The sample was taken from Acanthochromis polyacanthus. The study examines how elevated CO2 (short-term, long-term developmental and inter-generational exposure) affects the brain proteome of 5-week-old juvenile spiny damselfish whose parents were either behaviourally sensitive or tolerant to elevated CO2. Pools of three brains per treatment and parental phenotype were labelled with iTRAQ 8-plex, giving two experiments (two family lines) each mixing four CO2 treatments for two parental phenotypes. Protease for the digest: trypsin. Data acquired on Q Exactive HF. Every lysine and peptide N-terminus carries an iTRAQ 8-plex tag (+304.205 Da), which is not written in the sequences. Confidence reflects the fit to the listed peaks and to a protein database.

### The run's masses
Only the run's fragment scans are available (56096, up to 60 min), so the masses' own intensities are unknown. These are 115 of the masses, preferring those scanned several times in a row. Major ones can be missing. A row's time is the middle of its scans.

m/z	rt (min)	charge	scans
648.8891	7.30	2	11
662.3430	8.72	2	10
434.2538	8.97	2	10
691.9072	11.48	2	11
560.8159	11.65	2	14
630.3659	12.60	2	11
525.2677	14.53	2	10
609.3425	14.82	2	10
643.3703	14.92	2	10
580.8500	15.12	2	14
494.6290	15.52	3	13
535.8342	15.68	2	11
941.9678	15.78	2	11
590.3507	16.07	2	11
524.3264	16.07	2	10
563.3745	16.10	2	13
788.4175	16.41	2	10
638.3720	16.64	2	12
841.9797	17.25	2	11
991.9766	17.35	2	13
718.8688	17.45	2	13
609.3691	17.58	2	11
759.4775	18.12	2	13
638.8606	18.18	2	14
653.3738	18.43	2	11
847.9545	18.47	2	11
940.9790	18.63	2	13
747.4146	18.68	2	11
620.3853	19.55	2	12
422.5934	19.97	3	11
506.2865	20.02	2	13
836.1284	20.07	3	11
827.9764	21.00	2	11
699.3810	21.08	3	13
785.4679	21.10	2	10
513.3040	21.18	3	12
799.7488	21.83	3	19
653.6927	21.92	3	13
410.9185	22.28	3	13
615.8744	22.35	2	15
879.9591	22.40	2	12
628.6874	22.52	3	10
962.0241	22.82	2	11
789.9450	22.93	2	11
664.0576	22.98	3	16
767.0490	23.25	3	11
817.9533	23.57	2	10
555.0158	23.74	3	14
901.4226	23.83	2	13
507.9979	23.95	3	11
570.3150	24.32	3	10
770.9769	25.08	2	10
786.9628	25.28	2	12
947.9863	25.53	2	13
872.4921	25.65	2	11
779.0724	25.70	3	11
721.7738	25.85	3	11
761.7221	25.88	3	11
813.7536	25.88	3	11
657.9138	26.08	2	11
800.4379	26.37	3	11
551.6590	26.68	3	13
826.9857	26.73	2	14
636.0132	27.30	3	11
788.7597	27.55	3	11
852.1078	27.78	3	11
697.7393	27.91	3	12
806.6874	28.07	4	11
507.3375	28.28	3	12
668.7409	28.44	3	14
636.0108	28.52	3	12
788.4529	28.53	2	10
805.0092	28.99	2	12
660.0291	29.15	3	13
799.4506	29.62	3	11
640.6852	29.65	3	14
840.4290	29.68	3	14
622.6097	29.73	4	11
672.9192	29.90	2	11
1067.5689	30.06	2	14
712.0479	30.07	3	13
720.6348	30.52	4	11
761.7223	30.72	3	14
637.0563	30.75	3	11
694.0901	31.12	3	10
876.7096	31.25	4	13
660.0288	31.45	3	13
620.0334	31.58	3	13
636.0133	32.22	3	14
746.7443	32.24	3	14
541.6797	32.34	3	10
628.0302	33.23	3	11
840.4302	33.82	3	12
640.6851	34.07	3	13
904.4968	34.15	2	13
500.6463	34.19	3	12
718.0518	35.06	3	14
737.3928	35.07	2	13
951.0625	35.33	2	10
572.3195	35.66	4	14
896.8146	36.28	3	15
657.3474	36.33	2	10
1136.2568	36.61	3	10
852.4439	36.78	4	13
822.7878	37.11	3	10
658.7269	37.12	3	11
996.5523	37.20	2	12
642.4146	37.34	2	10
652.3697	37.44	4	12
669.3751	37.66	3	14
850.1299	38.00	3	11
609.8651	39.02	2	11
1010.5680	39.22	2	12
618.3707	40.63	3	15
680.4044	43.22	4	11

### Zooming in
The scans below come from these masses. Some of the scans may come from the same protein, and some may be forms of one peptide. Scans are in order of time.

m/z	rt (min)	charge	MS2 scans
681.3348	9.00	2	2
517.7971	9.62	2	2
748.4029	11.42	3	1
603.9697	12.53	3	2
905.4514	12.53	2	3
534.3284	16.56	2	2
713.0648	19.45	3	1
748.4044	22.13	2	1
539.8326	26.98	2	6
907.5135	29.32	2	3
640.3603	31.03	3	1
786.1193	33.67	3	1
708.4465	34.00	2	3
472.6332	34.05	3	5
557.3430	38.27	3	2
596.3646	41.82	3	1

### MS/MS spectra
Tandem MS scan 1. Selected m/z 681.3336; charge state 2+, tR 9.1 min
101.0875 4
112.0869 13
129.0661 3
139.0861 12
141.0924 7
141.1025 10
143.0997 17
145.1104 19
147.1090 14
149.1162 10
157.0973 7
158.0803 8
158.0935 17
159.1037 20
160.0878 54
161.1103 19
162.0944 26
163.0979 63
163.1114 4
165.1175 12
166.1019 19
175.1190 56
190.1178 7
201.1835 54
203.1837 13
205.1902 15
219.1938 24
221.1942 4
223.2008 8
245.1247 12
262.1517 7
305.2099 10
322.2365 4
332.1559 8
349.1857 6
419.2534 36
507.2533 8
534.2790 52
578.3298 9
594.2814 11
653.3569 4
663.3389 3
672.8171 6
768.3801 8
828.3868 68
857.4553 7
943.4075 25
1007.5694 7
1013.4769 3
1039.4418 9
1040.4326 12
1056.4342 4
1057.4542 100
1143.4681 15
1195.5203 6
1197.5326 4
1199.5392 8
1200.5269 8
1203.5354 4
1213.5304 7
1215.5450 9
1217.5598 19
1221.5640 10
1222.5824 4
Top hit: NDFSSGTSSR
Est. probability: 0.99
Peak labels: 112.0869 = imm R-NH3, 158.0935 = y1-NH3, 175.1190 = y1, 245.1247 = y2-NH3, 262.1517 = y2, 305.2099 = tag ion, 332.1559 = y3-NH3, 349.1857 = y3, 419.2534 = b1, 507.2533 = y5, 534.2790 = b2, 594.2814 = y6, 653.3569 = a3, 663.3389 = b3-H2O, 672.8171 = precursor-NH3^2, 768.3801 = b4, 828.3868 = y8, 943.4075 = y9, 1013.4769 = b7

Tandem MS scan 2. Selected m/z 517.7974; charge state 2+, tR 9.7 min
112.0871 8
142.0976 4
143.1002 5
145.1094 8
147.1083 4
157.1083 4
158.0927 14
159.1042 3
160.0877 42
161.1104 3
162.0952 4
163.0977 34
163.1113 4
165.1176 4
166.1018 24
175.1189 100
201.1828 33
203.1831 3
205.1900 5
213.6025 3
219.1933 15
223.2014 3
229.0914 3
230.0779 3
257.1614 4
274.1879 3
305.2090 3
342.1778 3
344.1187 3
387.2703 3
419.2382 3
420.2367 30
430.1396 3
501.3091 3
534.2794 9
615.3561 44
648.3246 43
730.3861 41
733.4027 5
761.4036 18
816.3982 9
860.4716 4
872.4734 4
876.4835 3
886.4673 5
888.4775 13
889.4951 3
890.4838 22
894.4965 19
Top hit: no reliable match

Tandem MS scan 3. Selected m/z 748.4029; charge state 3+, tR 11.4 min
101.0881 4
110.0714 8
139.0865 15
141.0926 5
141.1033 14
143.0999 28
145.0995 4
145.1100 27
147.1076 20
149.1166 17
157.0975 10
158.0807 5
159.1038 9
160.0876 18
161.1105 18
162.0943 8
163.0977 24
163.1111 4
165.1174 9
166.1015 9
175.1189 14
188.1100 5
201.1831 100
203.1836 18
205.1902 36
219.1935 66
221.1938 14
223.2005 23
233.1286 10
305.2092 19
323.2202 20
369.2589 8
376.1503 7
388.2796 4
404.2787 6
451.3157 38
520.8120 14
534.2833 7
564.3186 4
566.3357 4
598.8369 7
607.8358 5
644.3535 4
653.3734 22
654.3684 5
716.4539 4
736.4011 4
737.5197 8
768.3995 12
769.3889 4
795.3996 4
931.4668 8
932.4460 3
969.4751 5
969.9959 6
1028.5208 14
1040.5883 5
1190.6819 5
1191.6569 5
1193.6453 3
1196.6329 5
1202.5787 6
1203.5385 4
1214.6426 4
Top hit: KSTDSSPYDSDK as its M+1 isotope
Est. probability: 0.99
Peak labels: 305.2092 = tag ion, 369.2589 = b1^2, 451.3157 = y1, 520.8120 = b4^2, 564.3186 = b5^2, 566.3357 = y2, 598.8369 = b6-H2O^2, 607.8358 = b6^2, 653.3734 = y3, 737.5197 = b1, 768.3995 = y4, 795.3996 = b9^2, 931.4668 = y5, 1028.5208 = y6, 1202.5787 = y8

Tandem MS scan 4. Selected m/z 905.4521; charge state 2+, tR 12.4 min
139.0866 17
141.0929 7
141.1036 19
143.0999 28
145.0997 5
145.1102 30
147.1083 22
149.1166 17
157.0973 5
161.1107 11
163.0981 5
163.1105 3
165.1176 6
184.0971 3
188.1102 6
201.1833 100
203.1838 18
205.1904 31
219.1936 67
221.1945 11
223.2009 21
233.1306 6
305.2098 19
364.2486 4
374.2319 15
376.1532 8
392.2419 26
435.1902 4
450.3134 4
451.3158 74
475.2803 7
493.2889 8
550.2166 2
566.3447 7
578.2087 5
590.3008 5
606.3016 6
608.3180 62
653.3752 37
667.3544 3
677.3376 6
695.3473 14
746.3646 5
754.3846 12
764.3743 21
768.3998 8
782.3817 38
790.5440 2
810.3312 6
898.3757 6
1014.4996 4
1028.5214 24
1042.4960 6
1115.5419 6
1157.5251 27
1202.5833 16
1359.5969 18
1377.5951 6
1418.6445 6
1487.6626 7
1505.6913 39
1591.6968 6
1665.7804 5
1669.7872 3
Top hit: STDSSPYDSDK
Est. probability: 0.99
Peak labels: 305.2098 = tag ion, 364.2486 = a1, 392.2419 = b1, 451.3158 = y1, 475.2803 = b2-H2O, 493.2889 = b2, 566.3447 = y2, 578.2087 = internal-PYDSD, 590.3008 = b3-H2O, 608.3180 = b3, 653.3752 = y3, 667.3544 = a4, 677.3376 = b4-H2O, 695.3473 = b4, 754.3846 = a5, 764.3743 = b5-H2O, 768.3998 = y4, 782.3817 = b5, 1014.4996 = a7, 1028.5214 = y6, 1042.4960 = b7, 1115.5419 = y7, 1157.5251 = b8, 1202.5833 = y8, 1359.5969 = b10, 1418.6445 = y10

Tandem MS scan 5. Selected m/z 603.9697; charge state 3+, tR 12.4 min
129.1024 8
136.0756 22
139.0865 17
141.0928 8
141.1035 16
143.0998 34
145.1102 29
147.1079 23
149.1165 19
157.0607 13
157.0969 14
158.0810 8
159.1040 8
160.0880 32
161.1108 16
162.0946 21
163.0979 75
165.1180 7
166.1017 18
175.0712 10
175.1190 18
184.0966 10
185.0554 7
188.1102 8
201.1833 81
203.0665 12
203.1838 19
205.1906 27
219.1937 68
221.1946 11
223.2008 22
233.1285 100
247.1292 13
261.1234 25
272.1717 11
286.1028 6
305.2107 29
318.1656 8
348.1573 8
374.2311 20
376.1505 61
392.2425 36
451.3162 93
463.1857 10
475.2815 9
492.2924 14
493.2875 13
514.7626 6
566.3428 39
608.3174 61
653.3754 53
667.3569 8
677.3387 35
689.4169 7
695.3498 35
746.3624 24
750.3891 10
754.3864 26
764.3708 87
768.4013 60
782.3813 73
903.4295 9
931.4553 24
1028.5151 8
Same neutral mass as scan 4, in a different charge state and at about the same time. Shared peaks include scan 4's b3, b4, b5, y1, y2, y3, y4 and y6.
Top hit: STDSSPYDSDK
Est. probability: 0.99
Peak labels: 136.0756 = imm Y, 305.2107 = tag ion, 376.1505 = internal-PYD, 392.2425 = b1, 451.3162 = y1, 475.2815 = b2-H2O, 493.2875 = b2, 514.7626 = y6^2, 566.3428 = y2, 608.3174 = b3, 653.3754 = y3, 667.3569 = a4, 677.3387 = b4-H2O, 695.3498 = b4, 750.3891 = y4-H2O, 754.3864 = a5, 764.3708 = b5-H2O, 768.4013 = y4, 782.3813 = b5, 931.4553 = y5, 1028.5151 = y6

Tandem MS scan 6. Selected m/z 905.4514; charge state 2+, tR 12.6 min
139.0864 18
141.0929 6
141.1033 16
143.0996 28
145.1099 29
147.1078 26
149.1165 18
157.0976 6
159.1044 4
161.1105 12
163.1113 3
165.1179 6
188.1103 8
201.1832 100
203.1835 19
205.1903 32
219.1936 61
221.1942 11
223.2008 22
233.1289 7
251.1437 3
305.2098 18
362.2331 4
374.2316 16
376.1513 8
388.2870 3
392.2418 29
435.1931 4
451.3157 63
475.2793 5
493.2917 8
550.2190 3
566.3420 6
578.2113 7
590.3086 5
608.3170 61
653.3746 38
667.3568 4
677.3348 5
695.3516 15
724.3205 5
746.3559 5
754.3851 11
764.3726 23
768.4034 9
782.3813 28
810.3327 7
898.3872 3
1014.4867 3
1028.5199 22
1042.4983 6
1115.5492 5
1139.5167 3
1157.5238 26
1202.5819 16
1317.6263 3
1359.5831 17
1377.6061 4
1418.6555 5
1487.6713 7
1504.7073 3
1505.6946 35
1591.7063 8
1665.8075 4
The same neutral mass as scan 5, at another charge and at about the same time. Shared peaks include that scan's b3, b4, b5, y1, y2, y3, y4 and y6.
Top hit: STDSSPYDSDK
Est. probability: 0.99
Peak labels: 305.2098 = tag ion, 376.1513 = internal-PYD, 392.2418 = b1, 451.3157 = y1, 475.2793 = b2-H2O, 493.2917 = b2, 566.3420 = y2, 578.2113 = internal-PYDSD, 590.3086 = b3-H2O, 608.3170 = b3, 653.3746 = y3, 667.3568 = a4, 677.3348 = b4-H2O, 695.3516 = b4, 754.3851 = a5, 764.3726 = b5-H2O, 768.4034 = y4, 782.3813 = b5, 1028.5199 = y6, 1042.4983 = b7, 1115.5492 = y7, 1139.5167 = b8-H2O, 1157.5238 = b8, 1202.5819 = y8, 1359.5831 = b10, 1418.6555 = y10

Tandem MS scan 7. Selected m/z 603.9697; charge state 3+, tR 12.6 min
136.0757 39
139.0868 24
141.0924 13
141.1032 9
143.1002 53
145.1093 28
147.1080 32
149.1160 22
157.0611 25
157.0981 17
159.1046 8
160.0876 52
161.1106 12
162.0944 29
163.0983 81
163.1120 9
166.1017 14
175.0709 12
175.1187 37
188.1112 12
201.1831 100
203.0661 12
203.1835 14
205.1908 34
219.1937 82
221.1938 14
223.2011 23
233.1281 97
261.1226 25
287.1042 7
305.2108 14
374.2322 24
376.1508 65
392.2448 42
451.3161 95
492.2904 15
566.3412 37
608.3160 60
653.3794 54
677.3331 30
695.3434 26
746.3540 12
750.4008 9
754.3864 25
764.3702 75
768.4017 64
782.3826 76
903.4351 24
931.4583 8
The same precursor as scan 5 and at about the same time. Recurring here: scan 5's b3, b4, b5, y1, y2, y3, y4 and y5.
Top hit: STDSSPYDSDK
Est. probability: 0.99
Peak labels: 136.0757 = imm Y, 305.2108 = tag ion, 376.1508 = internal-PYD, 392.2448 = b1, 451.3161 = y1, 566.3412 = y2, 608.3160 = b3, 653.3794 = y3, 677.3331 = b4-H2O, 695.3434 = b4, 750.4008 = y4-H2O, 754.3864 = a5, 764.3702 = b5-H2O, 768.4017 = y4, 782.3826 = b5, 931.4583 = y5

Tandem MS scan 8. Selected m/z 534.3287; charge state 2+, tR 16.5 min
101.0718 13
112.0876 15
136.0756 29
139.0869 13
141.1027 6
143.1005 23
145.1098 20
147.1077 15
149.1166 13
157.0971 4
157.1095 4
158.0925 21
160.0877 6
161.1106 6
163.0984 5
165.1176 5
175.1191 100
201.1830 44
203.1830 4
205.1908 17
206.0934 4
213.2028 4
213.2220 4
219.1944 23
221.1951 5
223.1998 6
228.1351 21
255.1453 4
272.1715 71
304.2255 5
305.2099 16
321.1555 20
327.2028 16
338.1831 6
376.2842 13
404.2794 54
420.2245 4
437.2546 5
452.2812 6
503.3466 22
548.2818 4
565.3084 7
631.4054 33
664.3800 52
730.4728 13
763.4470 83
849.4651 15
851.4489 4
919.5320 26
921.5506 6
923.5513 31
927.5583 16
Top hit: VVGGLYR
Est. probability: 0.90
Peak labels: 112.0876 = imm R-NH3, 136.0756 = imm Y, 157.1095 = y1-H2O, 158.0925 = y1-NH3, 175.1191 = y1, 228.1351 = internal-GGL, 305.2099 = tag ion, 321.1555 = y2-NH3, 327.2028 = internal-VGGL, 338.1831 = y2, 376.2842 = a1, 404.2794 = b1, 503.3466 = b2, 548.2818 = y5-NH3, 565.3084 = y5, 664.3800 = y6, 730.4728 = b5

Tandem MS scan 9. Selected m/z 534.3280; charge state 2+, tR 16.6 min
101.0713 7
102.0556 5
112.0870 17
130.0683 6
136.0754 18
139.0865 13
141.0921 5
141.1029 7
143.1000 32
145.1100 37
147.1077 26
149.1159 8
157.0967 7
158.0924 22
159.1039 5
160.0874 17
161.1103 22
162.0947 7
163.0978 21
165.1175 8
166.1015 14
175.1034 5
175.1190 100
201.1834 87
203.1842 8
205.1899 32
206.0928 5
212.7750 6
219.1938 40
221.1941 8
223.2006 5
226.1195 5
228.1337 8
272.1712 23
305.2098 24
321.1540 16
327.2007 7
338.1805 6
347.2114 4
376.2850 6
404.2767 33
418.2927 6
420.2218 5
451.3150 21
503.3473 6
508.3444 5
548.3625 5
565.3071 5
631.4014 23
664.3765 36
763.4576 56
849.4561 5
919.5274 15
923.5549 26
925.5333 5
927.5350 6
Same precursor as scan 8 and at about the same time. The peaks in common include that scan's b1, b2, y1, y2, y5 and y6.
Top hit: VVGGLYR
Est. probability: 0.90
Peak labels: 112.0870 = imm R-NH3, 136.0754 = imm Y, 158.0924 = y1-NH3, 175.1190 = y1, 228.1337 = internal-GGL, 305.2098 = tag ion, 321.1540 = y2-NH3, 327.2007 = internal-VGGL, 338.1805 = y2, 376.2850 = a1, 404.2767 = b1, 503.3473 = b2, 565.3071 = y5, 664.3765 = y6

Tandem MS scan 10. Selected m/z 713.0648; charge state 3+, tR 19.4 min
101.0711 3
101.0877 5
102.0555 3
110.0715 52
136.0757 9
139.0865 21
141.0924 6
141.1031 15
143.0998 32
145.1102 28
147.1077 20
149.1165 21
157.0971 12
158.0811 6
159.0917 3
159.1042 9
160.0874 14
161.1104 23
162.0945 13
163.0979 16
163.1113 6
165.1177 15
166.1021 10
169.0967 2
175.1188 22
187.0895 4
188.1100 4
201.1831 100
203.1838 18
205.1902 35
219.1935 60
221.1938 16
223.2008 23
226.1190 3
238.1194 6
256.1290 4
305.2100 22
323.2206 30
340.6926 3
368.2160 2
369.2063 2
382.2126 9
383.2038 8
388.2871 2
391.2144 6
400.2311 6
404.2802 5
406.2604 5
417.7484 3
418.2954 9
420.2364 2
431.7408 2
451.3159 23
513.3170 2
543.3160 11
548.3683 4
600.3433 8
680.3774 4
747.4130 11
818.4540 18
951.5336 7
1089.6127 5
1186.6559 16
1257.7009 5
Top hit: THHTVAPGTIAFSLPQR
Est. probability: 0.99
Peak labels: 101.0711 = imm Q, 110.0715 = imm H, 175.1188 = y1, 226.1190 = internal-APG, 238.1194 = internal-PGT-H2O, 256.1290 = internal-PGT, 305.2100 = tag ion, 340.6926 = b3^2, 382.2126 = b4-H2O^2, 383.2038 = y3-NH3, 391.2144 = b4^2, 400.2311 = y3, 406.2604 = b1, 431.7408 = b5-H2O^2, 513.3170 = y4, 543.3160 = b2, 600.3433 = y5, 680.3774 = b3, 747.4130 = y6, 818.4540 = y7, 951.5336 = b6, 1089.6127 = y10, 1186.6559 = y11, 1257.7009 = y12

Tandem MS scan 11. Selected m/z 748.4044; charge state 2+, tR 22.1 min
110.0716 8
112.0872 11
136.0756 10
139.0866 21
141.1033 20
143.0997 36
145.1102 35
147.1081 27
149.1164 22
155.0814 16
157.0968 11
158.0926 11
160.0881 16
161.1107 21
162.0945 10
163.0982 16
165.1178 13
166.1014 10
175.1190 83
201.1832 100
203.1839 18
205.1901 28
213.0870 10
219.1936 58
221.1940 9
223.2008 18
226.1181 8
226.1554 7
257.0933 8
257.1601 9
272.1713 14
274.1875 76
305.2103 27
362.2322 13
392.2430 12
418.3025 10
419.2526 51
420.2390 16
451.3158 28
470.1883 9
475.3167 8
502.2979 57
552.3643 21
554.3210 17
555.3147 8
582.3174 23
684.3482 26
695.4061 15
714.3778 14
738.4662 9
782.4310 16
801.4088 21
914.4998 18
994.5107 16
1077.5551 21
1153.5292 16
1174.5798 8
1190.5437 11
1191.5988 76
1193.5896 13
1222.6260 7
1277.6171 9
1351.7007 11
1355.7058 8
Top hit: NYLSPDVEVR
Est. probability: 0.99
Peak labels: 112.0872 = imm R-NH3, 136.0756 = imm Y, 158.0926 = y1-NH3, 175.1190 = y1, 257.1601 = y2-NH3, 274.1875 = y2, 305.2103 = tag ion, 419.2526 = b1, 502.2979 = y4, 554.3210 = a2, 582.3174 = b2, 695.4061 = b3, 714.3778 = y6, 782.4310 = b4, 801.4088 = y7, 914.4998 = y8, 994.5107 = b6, 1077.5551 = y9, 1222.6260 = b8

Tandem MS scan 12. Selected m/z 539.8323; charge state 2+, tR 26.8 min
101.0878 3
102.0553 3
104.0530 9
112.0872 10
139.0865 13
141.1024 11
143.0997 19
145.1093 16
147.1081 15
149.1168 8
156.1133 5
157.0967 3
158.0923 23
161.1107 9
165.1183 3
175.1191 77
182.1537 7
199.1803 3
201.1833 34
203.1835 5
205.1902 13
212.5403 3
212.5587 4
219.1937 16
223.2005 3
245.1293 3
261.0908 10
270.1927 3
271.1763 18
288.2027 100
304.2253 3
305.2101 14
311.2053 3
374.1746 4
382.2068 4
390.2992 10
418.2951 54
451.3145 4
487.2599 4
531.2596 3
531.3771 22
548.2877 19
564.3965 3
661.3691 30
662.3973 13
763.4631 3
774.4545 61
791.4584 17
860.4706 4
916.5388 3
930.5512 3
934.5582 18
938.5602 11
Top hit: unknown

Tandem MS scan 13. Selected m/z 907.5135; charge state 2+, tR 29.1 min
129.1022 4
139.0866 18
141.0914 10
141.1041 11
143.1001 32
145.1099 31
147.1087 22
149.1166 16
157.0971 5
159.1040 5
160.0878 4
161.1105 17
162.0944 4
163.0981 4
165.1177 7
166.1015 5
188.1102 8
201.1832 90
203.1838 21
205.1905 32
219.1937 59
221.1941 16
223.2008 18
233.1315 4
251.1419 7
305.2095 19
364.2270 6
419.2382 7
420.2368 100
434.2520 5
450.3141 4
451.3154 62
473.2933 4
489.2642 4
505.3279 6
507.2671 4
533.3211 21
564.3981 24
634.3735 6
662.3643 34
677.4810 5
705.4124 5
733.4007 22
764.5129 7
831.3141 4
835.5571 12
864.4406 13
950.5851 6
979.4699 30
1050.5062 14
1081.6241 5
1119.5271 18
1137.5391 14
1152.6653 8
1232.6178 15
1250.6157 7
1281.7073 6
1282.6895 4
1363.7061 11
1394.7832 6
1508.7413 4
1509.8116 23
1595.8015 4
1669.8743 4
Top hit: DIEAMDASILK
Est. probability: 0.99
Peak labels: 305.2095 = tag ion, 420.2368 = b1, 451.3154 = y1, 505.3279 = a2, 533.3211 = b2, 564.3981 = y2, 634.3735 = a3, 662.3643 = b3, 677.4810 = y3, 733.4007 = b4, 764.5129 = y4, 835.5571 = y5, 864.4406 = b5, 950.5851 = y6, 979.4699 = b6, 1050.5062 = b7, 1081.6241 = y7, 1119.5271 = b8-H2O, 1137.5391 = b8, 1152.6653 = y8, 1232.6178 = b9-H2O, 1250.6157 = b9, 1281.7073 = y9, 1363.7061 = b10, 1394.7832 = y10

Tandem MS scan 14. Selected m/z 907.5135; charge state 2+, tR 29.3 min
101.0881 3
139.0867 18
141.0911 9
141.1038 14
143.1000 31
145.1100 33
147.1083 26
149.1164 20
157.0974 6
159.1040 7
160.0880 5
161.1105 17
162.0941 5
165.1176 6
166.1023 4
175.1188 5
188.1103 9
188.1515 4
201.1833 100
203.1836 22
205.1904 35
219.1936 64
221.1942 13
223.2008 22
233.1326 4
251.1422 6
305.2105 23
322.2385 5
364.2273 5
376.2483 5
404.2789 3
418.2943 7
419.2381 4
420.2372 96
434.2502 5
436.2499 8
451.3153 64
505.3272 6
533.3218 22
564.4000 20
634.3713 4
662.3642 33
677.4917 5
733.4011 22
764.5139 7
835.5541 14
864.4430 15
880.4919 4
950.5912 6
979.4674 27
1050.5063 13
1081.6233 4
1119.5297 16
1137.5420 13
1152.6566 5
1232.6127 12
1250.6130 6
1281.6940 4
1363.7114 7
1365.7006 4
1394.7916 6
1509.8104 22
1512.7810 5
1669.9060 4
Same precursor as scan 13 and at about the same time. Recurring here: scan 13's y3, y4, y5, y6, y7, y8, y9 and y10.
Top hit: DIEAMDASILK
Est. probability: 0.99
Peak labels: 305.2105 = tag ion, 420.2372 = b1, 451.3153 = y1, 505.3272 = a2, 533.3218 = b2, 564.4000 = y2, 634.3713 = a3, 662.3642 = b3, 677.4917 = y3, 733.4011 = b4, 764.5139 = y4, 835.5541 = y5, 864.4430 = b5, 950.5912 = y6, 979.4674 = b6, 1050.5063 = b7, 1081.6233 = y7, 1119.5297 = b8-H2O, 1137.5420 = b8, 1152.6566 = y8, 1232.6127 = b9-H2O, 1250.6130 = b9, 1281.6940 = y9, 1363.7114 = b10, 1394.7916 = y10

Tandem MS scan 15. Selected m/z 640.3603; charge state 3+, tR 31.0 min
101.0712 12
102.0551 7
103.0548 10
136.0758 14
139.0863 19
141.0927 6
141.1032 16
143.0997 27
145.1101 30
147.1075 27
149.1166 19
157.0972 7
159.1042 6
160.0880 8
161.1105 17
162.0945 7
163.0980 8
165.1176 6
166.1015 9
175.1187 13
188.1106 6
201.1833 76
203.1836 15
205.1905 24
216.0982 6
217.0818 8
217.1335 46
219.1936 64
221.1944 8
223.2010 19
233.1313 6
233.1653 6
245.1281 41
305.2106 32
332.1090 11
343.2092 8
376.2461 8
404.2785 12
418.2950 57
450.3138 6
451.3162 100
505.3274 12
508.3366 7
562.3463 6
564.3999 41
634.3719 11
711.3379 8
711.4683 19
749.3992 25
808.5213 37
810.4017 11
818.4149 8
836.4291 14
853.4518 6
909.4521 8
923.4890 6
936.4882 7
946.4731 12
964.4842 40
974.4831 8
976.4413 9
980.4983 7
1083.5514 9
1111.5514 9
Top hit: ISEDSQFPFIK
Est. probability: 0.99
Peak labels: 101.0712 = imm Q, 102.0551 = imm E, 305.2106 = tag ion, 332.1090 = internal-SED, 418.2950 = b1, 451.3162 = y1, 505.3274 = b2, 564.3999 = y2, 634.3719 = b3, 711.4683 = y3, 749.3992 = b4, 808.5213 = y4, 818.4149 = b5-H2O, 836.4291 = b5, 936.4882 = a6, 946.4731 = b6-H2O, 964.4842 = b6, 1083.5514 = a7, 1111.5514 = b7

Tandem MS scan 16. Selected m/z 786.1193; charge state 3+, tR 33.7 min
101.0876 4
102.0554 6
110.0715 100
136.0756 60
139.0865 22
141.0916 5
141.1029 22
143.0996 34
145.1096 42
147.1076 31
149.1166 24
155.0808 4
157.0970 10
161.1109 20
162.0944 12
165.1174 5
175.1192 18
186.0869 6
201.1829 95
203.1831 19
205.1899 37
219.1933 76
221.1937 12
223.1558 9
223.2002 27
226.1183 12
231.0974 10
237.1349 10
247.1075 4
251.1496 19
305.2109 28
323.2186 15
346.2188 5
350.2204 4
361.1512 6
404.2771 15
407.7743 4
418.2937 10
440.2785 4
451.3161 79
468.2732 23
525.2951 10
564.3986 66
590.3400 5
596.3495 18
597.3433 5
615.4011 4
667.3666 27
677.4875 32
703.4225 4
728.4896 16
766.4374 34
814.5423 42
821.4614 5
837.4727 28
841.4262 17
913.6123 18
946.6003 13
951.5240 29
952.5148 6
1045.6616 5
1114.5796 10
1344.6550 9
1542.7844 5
Top hit: YGAAVANYTEVVHLLK
Est. probability: 0.99
Peak labels: 102.0554 = imm E, 110.0715 = imm H, 136.0756 = imm Y, 186.0869 = internal-AN, 223.1558 = internal-HL-CO, 231.0974 = internal-TE, 237.1349 = internal-VH, 251.1496 = internal-HL, 305.2109 = tag ion, 407.7743 = y4^2, 440.2785 = a1, 451.3161 = y1, 468.2732 = b1, 525.2951 = b2, 564.3986 = y2, 667.3666 = b4, 677.4875 = y3, 703.4225 = y9^2, 766.4374 = b5, 814.5423 = y4, 837.4727 = b6, 913.6123 = y5, 951.5240 = b7, 1114.5796 = b8, 1344.6550 = b10

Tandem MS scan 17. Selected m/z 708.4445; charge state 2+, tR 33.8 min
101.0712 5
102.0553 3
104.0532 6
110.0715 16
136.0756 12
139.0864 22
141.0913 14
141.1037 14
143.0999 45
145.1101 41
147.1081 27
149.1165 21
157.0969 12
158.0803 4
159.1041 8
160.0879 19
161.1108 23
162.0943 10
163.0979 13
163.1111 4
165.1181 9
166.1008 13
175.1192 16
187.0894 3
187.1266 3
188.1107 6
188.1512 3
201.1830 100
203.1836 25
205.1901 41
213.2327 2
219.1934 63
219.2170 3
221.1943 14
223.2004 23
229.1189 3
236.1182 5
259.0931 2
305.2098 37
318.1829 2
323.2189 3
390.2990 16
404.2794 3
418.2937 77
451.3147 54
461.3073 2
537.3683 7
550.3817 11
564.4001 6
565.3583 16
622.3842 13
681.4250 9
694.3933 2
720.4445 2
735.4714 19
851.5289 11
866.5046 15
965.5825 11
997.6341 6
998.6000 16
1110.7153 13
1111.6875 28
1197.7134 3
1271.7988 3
Top hit: LFGLMVK
Est. probability: 0.99
Peak labels: 104.0532 = imm M, 305.2098 = tag ion, 390.2990 = a1, 418.2937 = b1, 451.3147 = y1, 537.3683 = a2, 550.3817 = y2, 565.3583 = b2, 622.3842 = b3, 681.4250 = y3, 735.4714 = b4, 851.5289 = y5, 866.5046 = b5, 965.5825 = b6, 998.6000 = y6

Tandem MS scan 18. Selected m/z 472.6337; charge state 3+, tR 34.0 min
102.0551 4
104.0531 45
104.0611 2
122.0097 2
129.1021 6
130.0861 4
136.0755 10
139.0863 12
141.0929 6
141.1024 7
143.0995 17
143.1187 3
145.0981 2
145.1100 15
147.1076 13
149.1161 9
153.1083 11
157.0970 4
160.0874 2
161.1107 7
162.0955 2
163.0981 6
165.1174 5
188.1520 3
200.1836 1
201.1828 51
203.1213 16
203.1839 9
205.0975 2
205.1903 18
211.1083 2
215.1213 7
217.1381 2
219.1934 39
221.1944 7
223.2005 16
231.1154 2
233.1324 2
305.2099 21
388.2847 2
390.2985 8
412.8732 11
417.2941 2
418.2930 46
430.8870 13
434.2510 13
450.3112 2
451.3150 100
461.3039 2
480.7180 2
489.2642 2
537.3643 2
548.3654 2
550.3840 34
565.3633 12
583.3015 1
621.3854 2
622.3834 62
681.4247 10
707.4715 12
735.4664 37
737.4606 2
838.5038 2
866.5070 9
Same neutral mass as scan 17, at another charge and at about the same time. Shared peaks include scan 17's b1, b2, b3, b4, b5, y1, y2 and y3.
Top hit: LFGLMVK
Est. probability: 0.99
Peak labels: 104.0531 = imm M, 203.1213 = internal-MV-CO, 205.0975 = internal-FG, 231.1154 = internal-MV, 305.2099 = tag ion, 390.2985 = a1, 418.2930 = b1, 451.3150 = y1, 537.3643 = a2, 550.3840 = y2, 565.3633 = b2, 622.3834 = b3, 681.4247 = y3, 707.4715 = a4, 735.4664 = b4, 866.5070 = b5

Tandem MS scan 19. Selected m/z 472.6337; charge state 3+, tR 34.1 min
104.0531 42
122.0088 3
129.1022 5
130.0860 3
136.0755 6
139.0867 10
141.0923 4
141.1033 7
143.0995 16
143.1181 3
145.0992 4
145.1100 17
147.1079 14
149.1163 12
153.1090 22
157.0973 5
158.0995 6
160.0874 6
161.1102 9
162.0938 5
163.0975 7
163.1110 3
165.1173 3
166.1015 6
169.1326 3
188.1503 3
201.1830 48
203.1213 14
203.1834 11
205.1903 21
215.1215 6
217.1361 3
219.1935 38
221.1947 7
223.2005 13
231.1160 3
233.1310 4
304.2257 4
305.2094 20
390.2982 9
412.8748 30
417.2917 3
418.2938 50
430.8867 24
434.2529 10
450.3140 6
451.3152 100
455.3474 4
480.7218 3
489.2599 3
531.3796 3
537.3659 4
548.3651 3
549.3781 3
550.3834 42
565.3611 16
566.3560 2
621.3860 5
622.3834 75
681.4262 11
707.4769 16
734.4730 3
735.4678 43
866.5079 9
The same precursor as scan 18 and at about the same time. Shared peaks include scan 18's b1, b2, b3, b4, b5, y1, y2 and y3.
Top hit: LFGLMVK
Est. probability: 0.99
Peak labels: 104.0531 = imm M, 203.1213 = internal-MV-CO, 231.1160 = internal-MV, 305.2094 = tag ion, 390.2982 = a1, 418.2938 = b1, 451.3152 = y1, 537.3659 = a2, 550.3834 = y2, 565.3611 = b2, 622.3834 = b3, 681.4262 = y3, 707.4769 = a4, 735.4678 = b4, 866.5079 = b5

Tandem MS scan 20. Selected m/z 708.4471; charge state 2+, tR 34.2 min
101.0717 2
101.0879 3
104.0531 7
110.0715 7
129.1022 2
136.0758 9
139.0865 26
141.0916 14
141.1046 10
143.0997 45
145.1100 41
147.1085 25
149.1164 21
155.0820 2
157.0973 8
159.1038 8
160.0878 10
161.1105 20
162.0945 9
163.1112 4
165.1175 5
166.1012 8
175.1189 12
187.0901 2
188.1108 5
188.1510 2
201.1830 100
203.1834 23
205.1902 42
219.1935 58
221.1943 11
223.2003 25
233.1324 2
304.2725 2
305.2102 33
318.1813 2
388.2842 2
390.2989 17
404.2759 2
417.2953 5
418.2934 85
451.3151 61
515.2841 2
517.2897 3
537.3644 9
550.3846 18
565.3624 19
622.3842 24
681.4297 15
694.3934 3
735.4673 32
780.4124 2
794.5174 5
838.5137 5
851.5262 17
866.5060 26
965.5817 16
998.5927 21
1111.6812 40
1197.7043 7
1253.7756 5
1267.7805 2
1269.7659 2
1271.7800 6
Same neutral mass as scan 18, in a different charge state and at about the same time. Recurring here: scan 18's b1, b2, b3, b4, b5, y1, y2 and y3.
Top hit: LFGLMVK
Est. probability: 0.99
Peak labels: 104.0531 = imm M, 305.2102 = tag ion, 318.1813 = internal-FGL, 390.2989 = a1, 418.2934 = b1, 451.3151 = y1, 537.3644 = a2, 550.3846 = y2, 565.3624 = b2, 622.3842 = b3, 681.4297 = y3, 735.4673 = b4, 794.5174 = y4, 838.5137 = a5, 851.5262 = y5, 866.5060 = b5, 965.5817 = b6, 998.5927 = y6

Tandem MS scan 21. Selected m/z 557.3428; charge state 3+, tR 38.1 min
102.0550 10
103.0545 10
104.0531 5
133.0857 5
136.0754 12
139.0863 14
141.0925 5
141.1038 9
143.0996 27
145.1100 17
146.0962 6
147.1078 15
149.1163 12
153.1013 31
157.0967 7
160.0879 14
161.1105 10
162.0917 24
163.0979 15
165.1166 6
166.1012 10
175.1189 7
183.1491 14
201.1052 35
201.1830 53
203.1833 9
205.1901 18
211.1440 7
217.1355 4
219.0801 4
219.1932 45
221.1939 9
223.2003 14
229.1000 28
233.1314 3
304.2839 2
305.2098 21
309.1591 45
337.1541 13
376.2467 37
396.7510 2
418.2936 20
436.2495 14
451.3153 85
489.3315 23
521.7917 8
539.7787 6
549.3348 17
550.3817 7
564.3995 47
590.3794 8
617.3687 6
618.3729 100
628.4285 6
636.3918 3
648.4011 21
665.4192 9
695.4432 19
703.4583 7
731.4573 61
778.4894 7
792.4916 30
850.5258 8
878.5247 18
Top hit: ALELFPMLK
Est. probability: 0.99
Peak labels: 102.0550 = imm E, 104.0531 = imm M, 305.2098 = tag ion, 376.2467 = b1, 396.7510 = y4^2, 451.3153 = y1, 489.3315 = b2, 564.3995 = y2, 590.3794 = a3, 618.3729 = b3, 695.4432 = y3, 703.4583 = a4, 731.4573 = b4, 792.4916 = y4, 850.5258 = a5, 878.5247 = b5

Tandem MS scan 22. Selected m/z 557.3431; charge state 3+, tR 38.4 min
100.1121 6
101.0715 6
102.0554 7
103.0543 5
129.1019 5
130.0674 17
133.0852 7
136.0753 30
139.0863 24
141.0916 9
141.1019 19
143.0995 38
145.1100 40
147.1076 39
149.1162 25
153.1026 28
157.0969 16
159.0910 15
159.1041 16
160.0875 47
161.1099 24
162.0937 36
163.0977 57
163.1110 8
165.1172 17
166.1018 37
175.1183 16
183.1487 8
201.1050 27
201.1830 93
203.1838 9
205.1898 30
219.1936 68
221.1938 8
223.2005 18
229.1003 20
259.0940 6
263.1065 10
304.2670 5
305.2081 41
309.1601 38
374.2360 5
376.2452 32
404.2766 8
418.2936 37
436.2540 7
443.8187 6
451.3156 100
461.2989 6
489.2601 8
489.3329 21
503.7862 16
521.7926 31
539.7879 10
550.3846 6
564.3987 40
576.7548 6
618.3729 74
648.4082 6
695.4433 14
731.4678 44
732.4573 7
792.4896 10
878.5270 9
The same precursor as scan 21 and at about the same time. The peaks in common include scan 21's b2, b3, b4, b5, y1, y2, y3 and y4.
Top hit: ALELFPMLK
Est. probability: 0.99
Peak labels: 102.0554 = imm E, 305.2081 = tag ion, 376.2452 = b1, 451.3156 = y1, 489.3329 = b2, 564.3987 = y2, 618.3729 = b3, 695.4433 = y3, 731.4678 = b4, 792.4896 = y4, 878.5270 = b5

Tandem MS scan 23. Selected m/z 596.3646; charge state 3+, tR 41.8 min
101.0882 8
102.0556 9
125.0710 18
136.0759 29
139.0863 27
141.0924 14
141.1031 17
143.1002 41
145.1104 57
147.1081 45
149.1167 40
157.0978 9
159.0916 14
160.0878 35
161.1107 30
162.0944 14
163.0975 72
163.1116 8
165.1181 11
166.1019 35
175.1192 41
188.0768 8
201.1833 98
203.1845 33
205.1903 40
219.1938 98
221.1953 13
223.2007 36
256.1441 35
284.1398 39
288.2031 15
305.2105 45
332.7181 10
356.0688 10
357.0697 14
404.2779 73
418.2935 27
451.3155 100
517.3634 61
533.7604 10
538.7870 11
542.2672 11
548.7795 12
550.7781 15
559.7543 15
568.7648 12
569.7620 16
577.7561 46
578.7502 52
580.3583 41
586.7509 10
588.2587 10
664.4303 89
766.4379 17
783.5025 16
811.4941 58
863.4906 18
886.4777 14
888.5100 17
Top hit: VIFFLPWEK
Est. probability: 0.90
Peak labels: 102.0556 = imm E, 159.0916 = imm W, 305.2105 = tag ion, 404.2779 = b1, 451.3155 = y1, 517.3634 = b2, 580.3583 = y2, 664.4303 = b3, 766.4379 = y3, 783.5025 = a4, 811.4941 = b4, 863.4906 = y4

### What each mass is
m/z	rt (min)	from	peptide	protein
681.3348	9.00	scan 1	NDFSSGTSSR	Glycerol-3-phosphate dehydrogenase, mitochondrial (A0A3Q1FYF6)
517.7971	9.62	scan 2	no label	-
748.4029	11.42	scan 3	KSTDSSPYDSDK as its M+1 isotope	Vesicle-fusing ATPase (A0A3Q1GQH4)
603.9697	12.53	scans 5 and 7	STDSSPYDSDK	Vesicle-fusing ATPase (A0A3Q1GQH4)
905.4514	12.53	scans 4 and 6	STDSSPYDSDK	Vesicle-fusing ATPase (A0A3Q1GQH4)
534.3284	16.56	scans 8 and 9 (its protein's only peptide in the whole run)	VVGGLYR	Alpha-L-iduronidase (A0A3Q1FID4) (rests on one peptide)
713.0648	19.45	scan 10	THHTVAPGTIAFSLPQR	Vesicle-fusing ATPase (A0A3Q1GQH4)
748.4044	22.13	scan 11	NYLSPDVEVR	Glycerol-3-phosphate dehydrogenase, mitochondrial (A0A3Q1FYF6)
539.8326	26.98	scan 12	no label	-
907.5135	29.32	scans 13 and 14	DIEAMDASILK	Vesicle-fusing ATPase (A0A3Q1GQH4)
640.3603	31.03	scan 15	ISEDSQFPFIK	a variant or close relative of Vesicle-fusing ATPase (A0A3Q1GQH4)
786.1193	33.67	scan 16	YGAAVANYTEVVHLLK	Glycerol-3-phosphate dehydrogenase, mitochondrial (A0A3Q1FYF6)
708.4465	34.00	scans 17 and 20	LFGLMVK	Vesicle-fusing ATPase (A0A3Q1GQH4)
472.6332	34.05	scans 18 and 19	LFGLMVK	Vesicle-fusing ATPase (A0A3Q1GQH4)
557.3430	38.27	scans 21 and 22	ALELFPMLK	Glycerol-3-phosphate dehydrogenase, mitochondrial (A0A3Q1FYF6)
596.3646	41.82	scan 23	VIFFLPWEK	Glycerol-3-phosphate dehydrogenase, mitochondrial (A0A3Q1FYF6)

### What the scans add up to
- Scans 1, 11, 16, 21, 22 and 23: 5 peptides of Glycerol-3-phosphate dehydrogenase, mitochondrial (A0A3Q1FYF6). These scans cover residues 101-110, 200-208, 239-254, 340-348 and 381-390 of its 727 residues.
- Scans 3, 4, 5, 6, 7, 10, 13, 14, 15, 17, 18, 19 and 20: 6 peptides of Vesicle-fusing ATPase (A0A3Q1GQH4) or of its close relatives.